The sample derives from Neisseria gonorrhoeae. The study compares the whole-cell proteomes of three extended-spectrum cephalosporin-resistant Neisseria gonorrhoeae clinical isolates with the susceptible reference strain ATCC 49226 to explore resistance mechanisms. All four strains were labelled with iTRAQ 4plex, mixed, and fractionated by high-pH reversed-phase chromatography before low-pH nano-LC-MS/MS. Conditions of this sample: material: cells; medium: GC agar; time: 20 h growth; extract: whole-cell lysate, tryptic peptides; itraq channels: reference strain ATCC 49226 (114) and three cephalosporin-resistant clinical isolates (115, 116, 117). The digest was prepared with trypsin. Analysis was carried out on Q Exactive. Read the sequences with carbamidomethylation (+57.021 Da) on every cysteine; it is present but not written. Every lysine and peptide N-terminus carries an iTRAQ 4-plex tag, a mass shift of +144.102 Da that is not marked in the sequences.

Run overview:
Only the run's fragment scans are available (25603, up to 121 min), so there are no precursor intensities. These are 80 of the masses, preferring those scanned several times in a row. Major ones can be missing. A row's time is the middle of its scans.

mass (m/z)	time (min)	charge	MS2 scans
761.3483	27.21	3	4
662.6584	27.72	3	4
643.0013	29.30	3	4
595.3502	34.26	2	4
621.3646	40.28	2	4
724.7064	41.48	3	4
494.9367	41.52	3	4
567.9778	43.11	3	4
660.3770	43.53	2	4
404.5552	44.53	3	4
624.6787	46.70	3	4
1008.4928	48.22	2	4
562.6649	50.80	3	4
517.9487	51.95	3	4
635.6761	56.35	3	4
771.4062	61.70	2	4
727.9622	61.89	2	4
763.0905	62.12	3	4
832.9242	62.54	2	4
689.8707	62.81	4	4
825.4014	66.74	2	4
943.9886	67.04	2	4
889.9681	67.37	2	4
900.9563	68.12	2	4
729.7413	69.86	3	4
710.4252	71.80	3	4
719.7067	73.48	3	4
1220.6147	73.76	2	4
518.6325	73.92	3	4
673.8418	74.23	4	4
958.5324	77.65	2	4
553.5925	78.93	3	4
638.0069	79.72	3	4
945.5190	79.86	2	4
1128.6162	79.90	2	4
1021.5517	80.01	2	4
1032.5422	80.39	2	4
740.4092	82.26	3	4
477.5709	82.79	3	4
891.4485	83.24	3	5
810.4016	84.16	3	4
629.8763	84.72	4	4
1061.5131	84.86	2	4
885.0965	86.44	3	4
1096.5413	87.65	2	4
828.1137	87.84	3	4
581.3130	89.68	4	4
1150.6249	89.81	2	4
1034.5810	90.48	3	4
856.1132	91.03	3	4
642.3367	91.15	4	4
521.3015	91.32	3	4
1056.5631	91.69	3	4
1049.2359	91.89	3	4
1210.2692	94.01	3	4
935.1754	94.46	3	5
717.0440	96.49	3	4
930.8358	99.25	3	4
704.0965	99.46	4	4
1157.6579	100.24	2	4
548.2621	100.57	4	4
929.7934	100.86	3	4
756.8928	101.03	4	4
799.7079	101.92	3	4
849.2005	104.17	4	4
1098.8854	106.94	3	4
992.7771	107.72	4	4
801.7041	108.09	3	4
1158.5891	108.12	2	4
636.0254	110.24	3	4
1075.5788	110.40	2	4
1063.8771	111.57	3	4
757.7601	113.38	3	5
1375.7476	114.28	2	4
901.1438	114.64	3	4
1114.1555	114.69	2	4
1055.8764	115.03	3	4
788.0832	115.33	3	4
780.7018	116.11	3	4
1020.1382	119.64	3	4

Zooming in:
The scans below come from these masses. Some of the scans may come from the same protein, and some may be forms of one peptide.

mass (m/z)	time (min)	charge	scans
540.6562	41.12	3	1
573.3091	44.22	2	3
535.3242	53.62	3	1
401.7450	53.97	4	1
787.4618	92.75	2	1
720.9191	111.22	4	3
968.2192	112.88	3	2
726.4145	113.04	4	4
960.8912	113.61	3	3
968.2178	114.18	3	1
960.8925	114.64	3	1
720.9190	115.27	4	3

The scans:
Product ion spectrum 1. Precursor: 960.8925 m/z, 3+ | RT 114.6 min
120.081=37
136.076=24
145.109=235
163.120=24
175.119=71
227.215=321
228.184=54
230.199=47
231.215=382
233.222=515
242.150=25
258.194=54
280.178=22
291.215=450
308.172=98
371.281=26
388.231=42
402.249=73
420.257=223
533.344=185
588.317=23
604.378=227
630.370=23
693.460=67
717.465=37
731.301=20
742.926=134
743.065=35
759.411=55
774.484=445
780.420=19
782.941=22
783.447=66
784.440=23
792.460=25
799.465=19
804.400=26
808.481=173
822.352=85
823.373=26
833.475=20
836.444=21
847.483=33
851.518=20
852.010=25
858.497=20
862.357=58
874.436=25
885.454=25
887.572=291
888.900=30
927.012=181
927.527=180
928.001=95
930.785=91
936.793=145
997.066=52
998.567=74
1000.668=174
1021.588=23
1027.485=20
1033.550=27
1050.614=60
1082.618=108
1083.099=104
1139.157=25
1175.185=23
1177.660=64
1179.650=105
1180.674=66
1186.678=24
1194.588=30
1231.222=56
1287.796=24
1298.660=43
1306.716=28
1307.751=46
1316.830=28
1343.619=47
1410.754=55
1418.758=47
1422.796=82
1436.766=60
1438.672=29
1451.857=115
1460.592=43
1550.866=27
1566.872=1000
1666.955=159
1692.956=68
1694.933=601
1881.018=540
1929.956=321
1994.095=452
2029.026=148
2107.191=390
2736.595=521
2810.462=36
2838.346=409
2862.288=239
Putative peptide: YLKDELEKDQWLLGLALEK (confident, 99%)
Protein: DNA gyrase subunit B (gyrB, Q5F5Z6)
Ions assigned: immonium Y (136.076), tag ion (145.109), int GLA (242.150), a1 (280.178), y1 (291.215), b1 (308.172), int KD (388.231), y2-H2O (402.249), y2 (420.257), y3 (533.344), y4 (604.378), b3 (693.460), y5 (717.465), y6 (774.484), b4 (808.481), y12^2 (851.518), y7 (887.572), y8 (1000.668), b6 (1050.614), b14^2 (1082.618), b15^2 (1139.157), b7 (1179.650), b17^2 (1231.222), b8 (1451.857), b9 (1566.872), b10 (1694.933), b11 (1881.018), b12 (1994.095), b13 (2107.191)

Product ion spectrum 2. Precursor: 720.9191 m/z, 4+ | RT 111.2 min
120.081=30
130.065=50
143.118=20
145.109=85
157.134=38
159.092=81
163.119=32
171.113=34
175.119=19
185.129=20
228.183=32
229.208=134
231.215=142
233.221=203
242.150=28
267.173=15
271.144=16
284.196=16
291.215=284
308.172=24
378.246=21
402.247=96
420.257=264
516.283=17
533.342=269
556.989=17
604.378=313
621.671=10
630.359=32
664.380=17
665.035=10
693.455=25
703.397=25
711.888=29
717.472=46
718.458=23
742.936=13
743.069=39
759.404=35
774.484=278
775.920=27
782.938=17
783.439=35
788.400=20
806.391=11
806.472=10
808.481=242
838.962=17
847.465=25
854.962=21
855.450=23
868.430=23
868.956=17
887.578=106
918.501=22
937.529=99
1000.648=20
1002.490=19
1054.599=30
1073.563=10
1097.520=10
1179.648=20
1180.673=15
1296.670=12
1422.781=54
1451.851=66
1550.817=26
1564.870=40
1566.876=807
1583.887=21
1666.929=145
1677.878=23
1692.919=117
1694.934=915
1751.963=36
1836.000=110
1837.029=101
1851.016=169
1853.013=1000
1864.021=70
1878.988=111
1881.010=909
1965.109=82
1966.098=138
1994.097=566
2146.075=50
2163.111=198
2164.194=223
The same neutral mass as scan 1, in a different charge state, but 3 min earlier. The peaks in common include that scan's b11, b12, y1, y2, y3, y4, y6 and y8.
Putative peptide: YLKDELEKDQWLLGLALEK (confident, 99%)
Protein: DNA gyrase subunit B (gyrB, Q5F5Z6)
Ions assigned: int LG-CO (143.118), tag ion (145.109), int LA-CO (157.134), immonium W (159.092), int LG (171.113), int LA (185.129), int GLA (242.150), y3^2 (267.173), int LLG (284.196), y1 (291.215), b1 (308.172), y2-H2O (402.247), y2 (420.257), y3 (533.342), y4 (604.378), int LKDE (630.359), b3 (693.455), y6 (774.484), b16^3 (783.439), b4 (808.481), b10-H2O^2 (838.962), b5 (937.529), y8 (1000.648), b7 (1179.648), b8 (1451.851), b9 (1566.876), a10 (1666.929), b10 (1694.934), a11 (1853.013), b11 (1881.010), a12 (1966.098), b12 (1994.097), b14 (2164.194)

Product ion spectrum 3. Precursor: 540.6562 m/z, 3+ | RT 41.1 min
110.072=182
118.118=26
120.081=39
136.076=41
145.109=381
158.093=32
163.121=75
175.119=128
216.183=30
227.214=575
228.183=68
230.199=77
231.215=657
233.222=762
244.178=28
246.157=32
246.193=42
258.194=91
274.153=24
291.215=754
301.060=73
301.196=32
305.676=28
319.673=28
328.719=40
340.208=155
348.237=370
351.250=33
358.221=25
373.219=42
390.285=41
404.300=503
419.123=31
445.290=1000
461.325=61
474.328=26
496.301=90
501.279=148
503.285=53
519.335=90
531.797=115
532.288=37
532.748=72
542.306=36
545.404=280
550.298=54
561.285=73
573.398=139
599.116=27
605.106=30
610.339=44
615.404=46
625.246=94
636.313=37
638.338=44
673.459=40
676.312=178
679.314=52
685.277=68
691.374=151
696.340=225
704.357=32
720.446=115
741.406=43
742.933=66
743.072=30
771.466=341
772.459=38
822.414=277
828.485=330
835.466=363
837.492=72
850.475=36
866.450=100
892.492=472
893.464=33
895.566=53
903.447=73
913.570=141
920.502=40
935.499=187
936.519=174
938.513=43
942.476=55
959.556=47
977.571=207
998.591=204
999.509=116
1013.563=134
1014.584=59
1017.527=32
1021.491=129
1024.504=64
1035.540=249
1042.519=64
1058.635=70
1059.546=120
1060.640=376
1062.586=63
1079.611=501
Putative peptide: KGVM[Oxidation]DGLGLPGK (confident, 99%)
Protein: DNA gyrase subunit B (gyrB, Q5F5Z6)
Ions assigned: tag ion (145.109), y1 (291.215), y2 (348.237), y3 (445.290), b2 (474.328), b7^2 (503.285), b8^2 (531.797), a3 (545.404), b3 (573.398), y5 (615.404), b5-CH4SO (771.466), b6-CH4SO (828.485), b5 (835.466), b6 (892.492), b8-CH4SO (998.591), b8 (1062.586)
Probably co-isolated: IMGDDIK (2+, m/z 540.30): y2 (404.300), b4 (561.285), b5 (676.312), y5 (691.374), y6 (822.414)

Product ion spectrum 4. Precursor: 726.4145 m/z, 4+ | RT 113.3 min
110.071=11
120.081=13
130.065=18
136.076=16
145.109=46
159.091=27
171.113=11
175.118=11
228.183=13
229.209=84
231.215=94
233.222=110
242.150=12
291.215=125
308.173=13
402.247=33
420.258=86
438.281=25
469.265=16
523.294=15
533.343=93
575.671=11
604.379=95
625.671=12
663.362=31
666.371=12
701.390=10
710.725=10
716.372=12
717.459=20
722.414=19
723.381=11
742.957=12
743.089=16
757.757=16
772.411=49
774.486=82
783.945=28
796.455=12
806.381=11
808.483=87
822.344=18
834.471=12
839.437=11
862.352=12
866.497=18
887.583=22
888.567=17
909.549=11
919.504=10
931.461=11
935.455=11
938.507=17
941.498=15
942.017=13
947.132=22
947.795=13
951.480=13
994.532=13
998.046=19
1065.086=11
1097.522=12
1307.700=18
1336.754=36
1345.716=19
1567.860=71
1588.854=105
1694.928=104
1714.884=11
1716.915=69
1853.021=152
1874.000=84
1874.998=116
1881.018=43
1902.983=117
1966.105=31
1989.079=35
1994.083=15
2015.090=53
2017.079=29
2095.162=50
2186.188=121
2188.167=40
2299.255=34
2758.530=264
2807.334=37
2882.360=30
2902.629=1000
Putative peptide: none found

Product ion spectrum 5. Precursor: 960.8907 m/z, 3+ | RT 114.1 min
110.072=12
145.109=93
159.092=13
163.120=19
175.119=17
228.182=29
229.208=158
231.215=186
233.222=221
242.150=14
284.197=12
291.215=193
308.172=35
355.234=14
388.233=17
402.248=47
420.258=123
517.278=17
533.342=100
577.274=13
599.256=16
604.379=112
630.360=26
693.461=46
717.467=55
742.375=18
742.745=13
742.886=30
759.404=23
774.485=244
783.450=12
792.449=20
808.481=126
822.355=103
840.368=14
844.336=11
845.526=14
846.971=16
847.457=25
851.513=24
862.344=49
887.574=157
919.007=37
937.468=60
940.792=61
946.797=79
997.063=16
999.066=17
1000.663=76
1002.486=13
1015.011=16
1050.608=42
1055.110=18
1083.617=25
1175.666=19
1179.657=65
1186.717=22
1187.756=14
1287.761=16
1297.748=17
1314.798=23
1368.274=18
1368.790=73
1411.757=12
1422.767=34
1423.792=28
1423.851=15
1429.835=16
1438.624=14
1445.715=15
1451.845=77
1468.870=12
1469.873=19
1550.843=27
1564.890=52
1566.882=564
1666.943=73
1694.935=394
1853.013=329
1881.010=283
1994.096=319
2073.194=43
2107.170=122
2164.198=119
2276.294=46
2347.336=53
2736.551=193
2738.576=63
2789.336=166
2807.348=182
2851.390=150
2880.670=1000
Same neutral mass as scan 2, at another charge, but 3 min later. Recurring here: that scan's b12, b14, y1, y2, y3, y4, y6 and y8.
Putative peptide: YLKDELEKDQWLLGLALEK (confident, 99%)
Protein: DNA gyrase subunit B (gyrB, Q5F5Z6)
Ions assigned: tag ion (145.109), immonium W (159.092), int GLA (242.150), int LLG (284.197), y1 (291.215), b1 (308.172), int LGLA (355.234), int KD (388.233), y2-H2O (402.248), y2 (420.258), int KDE (517.278), y3 (533.342), y4 (604.379), int LKDE (630.360), b3 (693.461), y5 (717.467), y6 (774.485), b4 (808.481), y12^2 (851.513), y7 (887.574), y8 (1000.663), b6 (1050.608), b7 (1179.657), y9 (1186.717), y10-NH3 (1297.748), y10 (1314.798), a8 (1423.851), y11 (1429.835), b8 (1451.845), b9 (1566.882), a10 (1666.943), b10 (1694.935), a11 (1853.013), b11 (1881.010), b12 (1994.096), y15 (2073.194), b13 (2107.170), b14 (2164.198), parent (2880.670)

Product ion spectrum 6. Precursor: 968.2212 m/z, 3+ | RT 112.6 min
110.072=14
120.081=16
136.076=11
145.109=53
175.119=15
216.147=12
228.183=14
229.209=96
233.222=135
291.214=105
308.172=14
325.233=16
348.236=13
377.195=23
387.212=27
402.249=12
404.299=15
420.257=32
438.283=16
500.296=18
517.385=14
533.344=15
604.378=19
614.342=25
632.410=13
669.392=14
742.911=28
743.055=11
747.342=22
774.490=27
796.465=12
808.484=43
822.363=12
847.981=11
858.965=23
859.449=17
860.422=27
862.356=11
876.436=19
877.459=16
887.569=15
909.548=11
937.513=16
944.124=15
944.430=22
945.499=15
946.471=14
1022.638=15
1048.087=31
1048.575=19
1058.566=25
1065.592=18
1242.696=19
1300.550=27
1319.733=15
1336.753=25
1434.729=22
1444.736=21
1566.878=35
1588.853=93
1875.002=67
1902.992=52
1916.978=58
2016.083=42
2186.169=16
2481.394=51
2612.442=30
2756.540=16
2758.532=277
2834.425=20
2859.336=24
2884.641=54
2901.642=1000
Relative to scan 1, the neutral mass is about 21.99 Da heavier. Recurring here: scan 1's b1, b4, y1, y2, y3, y4, y6 and y7. Moved by the same mass: that scan's b9 to 1588.853, b11 to 1902.992, b12 to 2016.083.
Putative peptide: YLKDELEKDQWLLGLALEK with a sodium ion in place of a proton (+21.982 Da); the site is not settled (fairly confident, 90%)
Protein: DNA gyrase subunit B (gyrB, Q5F5Z6)
Ions assigned: immonium Y (136.076), tag ion (145.109), y1 (291.214), b1 (308.172), y2-H2O (402.249), y2 (420.257), y3 (533.344), y4 (604.378), y6 (774.490), b4 (808.484), b10^2 (858.965), y7 (887.569), b5 (937.513), y15^2 (1048.087), b9 (1588.853), a11 (1875.002), b11 (1902.992), b12 (2016.083), b14 (2186.169), b18 (2612.442)

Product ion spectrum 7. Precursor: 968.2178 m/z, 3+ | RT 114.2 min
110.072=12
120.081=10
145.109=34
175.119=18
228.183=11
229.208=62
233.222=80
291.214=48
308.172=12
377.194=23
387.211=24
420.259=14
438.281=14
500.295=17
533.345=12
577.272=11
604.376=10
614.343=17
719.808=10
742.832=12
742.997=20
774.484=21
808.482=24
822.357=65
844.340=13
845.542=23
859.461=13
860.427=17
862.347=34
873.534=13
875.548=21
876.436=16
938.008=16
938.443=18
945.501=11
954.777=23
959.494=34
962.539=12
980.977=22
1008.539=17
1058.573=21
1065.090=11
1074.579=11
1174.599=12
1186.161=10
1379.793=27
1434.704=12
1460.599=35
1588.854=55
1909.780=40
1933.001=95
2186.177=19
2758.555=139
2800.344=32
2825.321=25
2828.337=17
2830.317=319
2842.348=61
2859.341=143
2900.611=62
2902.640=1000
Putative peptide: YLKDELEKDQWLLGLALEK plus a sodium ion in place of a proton (+21.982 Da), site not determined (tentative, 40%)
Protein: DNA gyrase subunit B (gyrB, Q5F5Z6), if the peptide is right
Ions assigned: tag ion (145.109), y1 (291.214), b1 (308.172), y2 (420.259), y3 (533.345), y4 (604.376), y6 (774.484), b4 (808.482), parent-NH3^3 (962.539), b12^2 (1008.539), b13^2 (1065.090), b9 (1588.854), b14 (2186.177), parent (2902.640)

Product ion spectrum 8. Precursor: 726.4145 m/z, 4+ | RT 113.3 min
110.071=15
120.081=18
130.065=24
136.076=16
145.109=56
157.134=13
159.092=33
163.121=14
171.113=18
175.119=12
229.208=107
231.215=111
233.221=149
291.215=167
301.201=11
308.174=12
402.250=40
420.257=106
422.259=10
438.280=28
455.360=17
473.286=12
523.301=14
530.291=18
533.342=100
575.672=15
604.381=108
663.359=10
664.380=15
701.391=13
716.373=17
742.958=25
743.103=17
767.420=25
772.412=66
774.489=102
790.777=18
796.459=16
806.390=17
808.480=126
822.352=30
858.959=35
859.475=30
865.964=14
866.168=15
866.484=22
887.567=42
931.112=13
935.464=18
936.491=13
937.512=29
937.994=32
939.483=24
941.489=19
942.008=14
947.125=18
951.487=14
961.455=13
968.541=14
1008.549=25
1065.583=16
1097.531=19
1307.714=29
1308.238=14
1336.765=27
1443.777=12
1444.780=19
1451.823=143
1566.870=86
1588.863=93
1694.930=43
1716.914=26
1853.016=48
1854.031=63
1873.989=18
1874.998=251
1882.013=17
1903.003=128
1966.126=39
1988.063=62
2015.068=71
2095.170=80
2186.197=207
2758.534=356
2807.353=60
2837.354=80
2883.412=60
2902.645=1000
Same neutral mass as scan 6, in a different charge state. Recurring here: scan 6's b11, b14, y1, y2, y3, y4, y6 and y7.
Putative peptide: YLKDELEKDQWLLGLALEK plus a sodium ion in place of a proton (+21.982 Da), site not determined (fairly confident, 90%)
Protein: DNA gyrase subunit B (gyrB, Q5F5Z6)
Ions assigned: immonium Y (136.076), tag ion (145.109), immonium W (159.092), y1 (291.215), b1 (308.174), y2-H2O (402.250), y2 (420.257), b9^3 (530.291), y3 (533.342), y4 (604.381), y6 (774.489), b16^3 (790.777), b4 (808.480), b10^2 (858.959), y7 (887.567), b5 (937.512), b12^2 (1008.549), b8 (1451.823), b9 (1588.863), b10 (1716.914), y13 (1853.016), y13 M+1 (1854.031), a11 (1874.998), b11 (1903.003), y14 (1966.126), y15 (2095.170), b14 (2186.197), parent (2902.645)

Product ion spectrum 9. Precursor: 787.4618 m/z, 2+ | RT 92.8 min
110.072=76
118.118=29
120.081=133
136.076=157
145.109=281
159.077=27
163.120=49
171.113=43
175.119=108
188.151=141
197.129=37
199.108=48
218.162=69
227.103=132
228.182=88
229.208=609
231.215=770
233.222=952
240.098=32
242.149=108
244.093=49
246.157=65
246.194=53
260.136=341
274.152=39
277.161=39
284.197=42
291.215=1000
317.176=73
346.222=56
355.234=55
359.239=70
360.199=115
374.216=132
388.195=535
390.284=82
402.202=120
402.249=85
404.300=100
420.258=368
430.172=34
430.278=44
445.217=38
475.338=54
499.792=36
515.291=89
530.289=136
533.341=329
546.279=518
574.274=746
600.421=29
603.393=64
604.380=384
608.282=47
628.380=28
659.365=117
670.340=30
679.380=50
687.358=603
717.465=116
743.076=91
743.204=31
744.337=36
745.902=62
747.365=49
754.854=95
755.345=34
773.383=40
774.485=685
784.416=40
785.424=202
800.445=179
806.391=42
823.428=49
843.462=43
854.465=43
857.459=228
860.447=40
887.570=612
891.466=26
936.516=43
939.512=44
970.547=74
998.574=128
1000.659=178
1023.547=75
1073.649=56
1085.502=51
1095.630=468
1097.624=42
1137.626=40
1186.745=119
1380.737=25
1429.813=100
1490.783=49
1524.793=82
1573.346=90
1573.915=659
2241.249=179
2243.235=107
Against scan 2, this peptide measures about 1306.74 Da lighter. Recurring here: that scan's y1, y2, y3, y4, y6 and y8. Moved by the same mass: that scan's b9 to 260.136 (b1 here), b10 to 388.195 (b2 here), b11 to 574.274 (b3 here), b12 to 687.358 (b4 here), b14 to 857.459 (b6 here).
Putative peptide: DQWLLGLALEK (confident, 99%)
Protein: DNA gyrase subunit B (gyrB, Q5F5Z6)
Ions assigned: tag ion (145.109), int LG (171.113), int GLA (242.149), b1 (260.136), int LLG (284.197), y1 (291.215), int LGLA (355.234), y5^2 (359.239), a2 (360.199), b2 (388.195), y2-H2O (402.249), y2 (420.258), y3 (533.341), a3 (546.279), b3 (574.274), y4 (604.380), a4 (659.365), b4 (687.358), y5 (717.465), y6 (774.485), b5 (800.445), b6 (857.459), y7 (887.570), b7 (970.547), y8 (1000.659), parent (1573.915)

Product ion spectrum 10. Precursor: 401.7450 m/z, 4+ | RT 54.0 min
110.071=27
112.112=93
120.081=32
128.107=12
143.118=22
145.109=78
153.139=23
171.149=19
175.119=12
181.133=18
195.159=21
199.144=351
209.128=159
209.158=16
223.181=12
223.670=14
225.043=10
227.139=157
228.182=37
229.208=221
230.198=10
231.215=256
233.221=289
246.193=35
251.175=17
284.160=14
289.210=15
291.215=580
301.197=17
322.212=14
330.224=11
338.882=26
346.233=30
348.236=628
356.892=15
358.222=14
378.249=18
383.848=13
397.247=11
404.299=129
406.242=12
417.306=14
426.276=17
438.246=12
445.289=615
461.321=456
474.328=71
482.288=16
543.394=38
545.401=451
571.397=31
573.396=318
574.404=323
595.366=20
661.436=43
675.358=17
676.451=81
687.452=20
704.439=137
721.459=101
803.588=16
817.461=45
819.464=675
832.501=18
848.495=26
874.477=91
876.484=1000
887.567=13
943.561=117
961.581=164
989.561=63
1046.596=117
Relative to scan 3, the neutral mass is about 16.00 Da lighter. Recurring here: scan 3's b2, b3, y1, y2 and y3. Moved by the same mass: scan 3's b5 to 819.464, b6 to 876.484, b8 to 1046.596.
Putative peptide: KGVMDGLGLPGK (confident, 99%)
Protein: DNA gyrase subunit B (gyrB, Q5F5Z6)
Ions assigned: tag ion (145.109), b1^2 (209.158), y1 (291.215), y2-H2O (330.224), y2 (348.236), parent-H2O^4 (397.247), b1 (417.306), y3 (445.289), b2 (474.328), a3 (545.401), b3 (573.396), b4 (704.439), b5 (819.464), a6 (848.495), b6 (876.484), b7 (989.561), b8 (1046.596)

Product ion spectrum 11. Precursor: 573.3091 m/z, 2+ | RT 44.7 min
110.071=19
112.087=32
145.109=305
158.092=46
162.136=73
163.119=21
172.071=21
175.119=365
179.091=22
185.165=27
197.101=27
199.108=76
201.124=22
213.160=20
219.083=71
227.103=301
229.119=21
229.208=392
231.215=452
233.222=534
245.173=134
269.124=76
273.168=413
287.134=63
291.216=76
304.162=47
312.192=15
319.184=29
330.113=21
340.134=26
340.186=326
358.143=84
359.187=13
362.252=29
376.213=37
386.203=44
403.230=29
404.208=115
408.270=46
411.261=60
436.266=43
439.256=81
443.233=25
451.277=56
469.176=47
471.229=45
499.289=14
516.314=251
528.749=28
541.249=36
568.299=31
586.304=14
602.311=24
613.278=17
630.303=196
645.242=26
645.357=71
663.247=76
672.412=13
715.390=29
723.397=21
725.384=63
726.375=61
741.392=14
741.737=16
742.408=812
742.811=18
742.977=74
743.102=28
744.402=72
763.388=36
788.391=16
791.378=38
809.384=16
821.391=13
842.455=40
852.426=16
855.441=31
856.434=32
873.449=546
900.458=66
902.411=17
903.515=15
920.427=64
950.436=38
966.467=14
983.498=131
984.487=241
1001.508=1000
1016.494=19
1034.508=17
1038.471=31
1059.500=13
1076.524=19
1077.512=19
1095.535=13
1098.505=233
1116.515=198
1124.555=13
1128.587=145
Putative peptide: QMPELVER (confident, 99%)
Protein: DNA gyrase subunit B (gyrB, Q5F5Z6)
Ions assigned: immonium R-NH3 (112.087), tag ion (145.109), y1-NH3 (158.092), y1 (175.119), a1 (245.173), b1 (273.168), y2-NH3 (287.134), y2 (304.162), int MPE-H2O (340.134), int PEL (340.186), int MPE (358.143), a2 (376.213), y3 (403.230), b2 (404.208), int PELV (439.256), int MPEL (471.229), y4-NH3 (499.289), y4 (516.314), int PELVE (568.299), a4 (602.311), b4-NH3 (613.278), b4 (630.303), y5 (645.357), y6 (742.408), b6 (842.455), y7-H2O (855.441), y7 (873.449)

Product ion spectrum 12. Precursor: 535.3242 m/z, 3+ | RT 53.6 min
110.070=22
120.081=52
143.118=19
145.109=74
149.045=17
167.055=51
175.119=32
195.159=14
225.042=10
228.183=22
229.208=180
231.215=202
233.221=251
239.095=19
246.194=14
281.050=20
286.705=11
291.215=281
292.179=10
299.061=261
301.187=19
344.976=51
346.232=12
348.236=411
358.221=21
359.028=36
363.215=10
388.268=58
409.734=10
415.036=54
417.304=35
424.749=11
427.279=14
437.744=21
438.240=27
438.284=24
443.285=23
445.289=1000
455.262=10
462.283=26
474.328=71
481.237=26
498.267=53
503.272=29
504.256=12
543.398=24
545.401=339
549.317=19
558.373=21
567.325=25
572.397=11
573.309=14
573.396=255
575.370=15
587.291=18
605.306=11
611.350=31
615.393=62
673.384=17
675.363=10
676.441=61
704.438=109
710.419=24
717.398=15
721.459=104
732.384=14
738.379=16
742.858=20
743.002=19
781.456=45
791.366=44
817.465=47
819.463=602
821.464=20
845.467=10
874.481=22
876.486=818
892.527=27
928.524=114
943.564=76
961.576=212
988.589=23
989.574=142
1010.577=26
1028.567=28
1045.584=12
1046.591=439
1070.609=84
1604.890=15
Same neutral mass as scan 10, at another charge and at about the same time. The peaks in common include scan 10's b4, b5, b6, b7, b8, y1, y2 and y3.
Putative peptide: KGVMDGLGLPGK (confident, 99%)
Protein: DNA gyrase subunit B (gyrB, Q5F5Z6)
Ions assigned: tag ion (145.109), y1 (291.215), y2 (348.236), b1 (417.304), y3-H2O (427.279), y3 (445.289), b2 (474.328), a3 (545.401), y4 (558.373), b3 (573.396), y5 (615.393), a4 (676.441), b4 (704.438), b5 (819.463), b6 (876.486), a7 (961.576), b7 (989.574), b8 (1046.591)

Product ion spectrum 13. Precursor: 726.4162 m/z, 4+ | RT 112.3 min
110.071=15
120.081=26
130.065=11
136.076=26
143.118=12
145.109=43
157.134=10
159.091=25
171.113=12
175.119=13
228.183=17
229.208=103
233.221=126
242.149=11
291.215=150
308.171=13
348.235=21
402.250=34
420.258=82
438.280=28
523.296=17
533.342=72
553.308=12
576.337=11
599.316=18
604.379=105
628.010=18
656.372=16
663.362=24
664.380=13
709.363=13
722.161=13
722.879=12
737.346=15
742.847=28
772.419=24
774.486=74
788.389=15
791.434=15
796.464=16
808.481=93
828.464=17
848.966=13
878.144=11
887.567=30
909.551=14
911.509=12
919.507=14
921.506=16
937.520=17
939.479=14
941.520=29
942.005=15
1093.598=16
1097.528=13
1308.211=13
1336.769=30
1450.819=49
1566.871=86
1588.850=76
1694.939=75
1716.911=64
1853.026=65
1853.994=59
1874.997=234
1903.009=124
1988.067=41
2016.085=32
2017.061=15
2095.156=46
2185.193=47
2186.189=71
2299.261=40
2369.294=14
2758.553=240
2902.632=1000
The same neutral mass as scan 6, in a different charge state and at about the same time. A modification may sit on another residue here, which would move the fragments between the two sites. Shared peaks include scan 6's b12, b14, y1, y2, y3, y4, y6 and y7.
Putative peptide: YLKDELEKDQWLLGLALEK and a sodium ion in place of a proton (+21.982 Da), position not fixed by the fragments (fairly confident, 90%)
Protein: DNA gyrase subunit B (gyrB, Q5F5Z6)
Ions assigned: immonium Y (136.076), tag ion (145.109), immonium W (159.091), int GLA (242.149), y1 (291.215), b1 (308.171), y2-H2O (402.250), y2 (420.258), y3 (533.342), y4 (604.379), parent-NH3^4 (722.161), y6 (774.486), b4 (808.481), b17^3 (828.464), y7 (887.567), b5-H2O (919.507), b5 (937.520), b14^2 (1093.598), b9 (1588.850), b10 (1716.911), y13 (1853.026), a11 (1874.997), b11 (1903.009), b12 (2016.085), y15 (2095.156), b14 (2186.189), b15 (2299.261), parent (2902.632)

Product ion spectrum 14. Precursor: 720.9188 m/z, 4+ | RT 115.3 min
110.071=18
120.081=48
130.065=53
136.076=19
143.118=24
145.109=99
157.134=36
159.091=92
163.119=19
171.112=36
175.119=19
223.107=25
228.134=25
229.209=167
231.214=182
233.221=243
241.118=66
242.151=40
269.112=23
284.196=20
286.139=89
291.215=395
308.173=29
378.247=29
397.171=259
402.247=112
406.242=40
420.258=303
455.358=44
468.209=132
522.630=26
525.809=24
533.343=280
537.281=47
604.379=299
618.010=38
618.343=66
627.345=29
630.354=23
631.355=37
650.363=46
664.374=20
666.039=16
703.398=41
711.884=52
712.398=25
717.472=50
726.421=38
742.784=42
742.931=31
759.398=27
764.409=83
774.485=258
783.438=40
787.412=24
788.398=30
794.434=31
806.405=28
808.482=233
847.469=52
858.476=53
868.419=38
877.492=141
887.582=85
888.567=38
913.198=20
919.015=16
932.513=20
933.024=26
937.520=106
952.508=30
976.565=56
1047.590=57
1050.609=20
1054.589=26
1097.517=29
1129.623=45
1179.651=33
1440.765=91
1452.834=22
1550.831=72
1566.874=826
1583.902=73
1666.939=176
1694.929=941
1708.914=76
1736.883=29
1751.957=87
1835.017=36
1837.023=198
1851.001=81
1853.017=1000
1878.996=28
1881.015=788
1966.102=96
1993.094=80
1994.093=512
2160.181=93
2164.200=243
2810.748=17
Same precursor as scan 2, but 4 min later. The peaks in common include scan 2's b11, b12, b14, y1, y2, y3, y4 and y6.
Putative peptide: YLKDELEKDQWLLGLALEK (confident, 99%)
Protein: DNA gyrase subunit B (gyrB, Q5F5Z6)
Ions assigned: immonium Y (136.076), int LG-CO (143.118), tag ion (145.109), immonium W (159.091), int LG (171.112), int GLA (242.151), int LLG (284.196), y1 (291.215), b1 (308.173), y2-H2O (402.247), y2 (420.258), b6^2 (525.809), y3 (533.343), y4 (604.379), int LKDE (630.354), b8^2 (726.421), y6 (774.485), b4 (808.482), b5 (937.520), b6 (1050.609), b7 (1179.651), b9 (1566.874), a10 (1666.939), b10 (1694.929), a11 (1853.017), b11 (1881.015), a12 (1966.102), b12 (1994.093), b14 (2164.200)

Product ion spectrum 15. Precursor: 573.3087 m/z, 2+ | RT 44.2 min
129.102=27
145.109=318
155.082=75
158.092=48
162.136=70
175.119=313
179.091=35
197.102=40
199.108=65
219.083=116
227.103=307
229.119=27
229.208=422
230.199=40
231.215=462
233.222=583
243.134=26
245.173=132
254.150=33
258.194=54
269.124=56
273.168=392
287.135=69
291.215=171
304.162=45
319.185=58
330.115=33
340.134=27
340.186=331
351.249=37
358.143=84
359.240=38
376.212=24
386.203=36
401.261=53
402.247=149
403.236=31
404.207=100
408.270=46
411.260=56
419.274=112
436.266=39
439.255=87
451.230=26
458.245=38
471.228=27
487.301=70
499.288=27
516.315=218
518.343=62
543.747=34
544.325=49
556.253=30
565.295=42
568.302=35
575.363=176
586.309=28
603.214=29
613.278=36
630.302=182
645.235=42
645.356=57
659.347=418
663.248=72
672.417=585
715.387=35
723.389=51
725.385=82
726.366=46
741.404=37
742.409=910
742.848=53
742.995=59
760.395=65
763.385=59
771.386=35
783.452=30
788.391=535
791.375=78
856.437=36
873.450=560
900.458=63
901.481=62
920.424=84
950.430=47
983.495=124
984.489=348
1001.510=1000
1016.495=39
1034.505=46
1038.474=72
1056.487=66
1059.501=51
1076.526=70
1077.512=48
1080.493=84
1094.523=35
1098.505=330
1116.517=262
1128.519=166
Same precursor as scan 11. The peaks in common include scan 11's b2, b4, y1, y2, y4, y5, y6 and y7.
Putative peptide: QMPELVER (confident, 99%)
Protein: DNA gyrase subunit B (gyrB, Q5F5Z6)
Ions assigned: tag ion (145.109), y1-NH3 (158.092), y1 (175.119), a1 (245.173), b1 (273.168), y2-NH3 (287.135), y2 (304.162), int MPE-H2O (340.134), int PEL (340.186), int MPE (358.143), a2 (376.212), b2 (404.207), int PELV (439.255), int MPEL (471.228), y4-NH3 (499.288), y4 (516.315), int PELVE (568.302), b4-NH3 (613.278), b4 (630.302), y5 (645.356), b5-H2O (725.385), b5-NH3 (726.366), y6 (742.409), y7 (873.450)

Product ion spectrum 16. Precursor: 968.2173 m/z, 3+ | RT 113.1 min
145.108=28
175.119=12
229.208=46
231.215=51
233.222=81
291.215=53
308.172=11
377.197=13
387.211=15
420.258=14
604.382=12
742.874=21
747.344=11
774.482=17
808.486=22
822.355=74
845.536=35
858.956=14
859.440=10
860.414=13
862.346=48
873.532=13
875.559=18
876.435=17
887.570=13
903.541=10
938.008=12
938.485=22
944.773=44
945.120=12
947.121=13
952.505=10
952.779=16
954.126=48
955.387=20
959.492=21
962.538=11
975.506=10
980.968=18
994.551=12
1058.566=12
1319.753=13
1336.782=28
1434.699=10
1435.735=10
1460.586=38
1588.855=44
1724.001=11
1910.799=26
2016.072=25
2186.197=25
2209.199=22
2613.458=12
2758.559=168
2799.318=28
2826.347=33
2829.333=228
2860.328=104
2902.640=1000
Putative peptide: YLKDELEKDQWLLGLALEK plus a sodium ion in place of a proton (+21.982 Da), site not determined (tentative, 40%)
Protein: DNA gyrase subunit B (gyrB, Q5F5Z6), if the peptide is right
Ions assigned: tag ion (145.108), y1 (291.215), b1 (308.172), y2 (420.258), y4 (604.382), y6 (774.482), b4 (808.486), b10^2 (858.956), y7 (887.570), b5 (959.492), parent-NH3^3 (962.538), b9 (1588.855), b12 (2016.072), b14 (2186.197), parent (2902.640)

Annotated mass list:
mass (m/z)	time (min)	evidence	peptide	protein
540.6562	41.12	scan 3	KGVM[Oxidation]DGLGLPGK	gyrB
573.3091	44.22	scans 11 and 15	QMPELVER	gyrB
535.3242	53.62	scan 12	KGVMDGLGLPGK	gyrB
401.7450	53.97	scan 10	KGVMDGLGLPGK	gyrB
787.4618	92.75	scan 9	DQWLLGLALEK	gyrB
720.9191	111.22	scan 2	YLKDELEKDQWLLGLALEK	gyrB
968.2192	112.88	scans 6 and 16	YLKDELEKDQWLLGLALEK, carrying a sodium ion in place of a proton (+21.982 Da) at an undetermined site	gyrB
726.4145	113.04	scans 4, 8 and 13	YLKDELEKDQWLLGLALEK and a sodium ion in place of a proton (+21.982 Da), position not fixed by the fragments	gyrB
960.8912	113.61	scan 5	YLKDELEKDQWLLGLALEK	gyrB
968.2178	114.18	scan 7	YLKDELEKDQWLLGLALEK + a sodium ion in place of a proton (+21.982 Da) (site open) (only a guess)	gyrB, if the peptide is right
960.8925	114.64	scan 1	YLKDELEKDQWLLGLALEK	gyrB
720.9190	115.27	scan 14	YLKDELEKDQWLLGLALEK	gyrB

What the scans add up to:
- Scans 1, 2, 3, 5, 6, 8, 9, 10, 11, 12, 13, 14 and 15: 4 peptides of DNA gyrase subunit B (gyrB, Q5F5Z6). These scans cover residues 398-409, 520-527 and 548-566 of its 796 residues. Scans 7 and 16 may belong here too.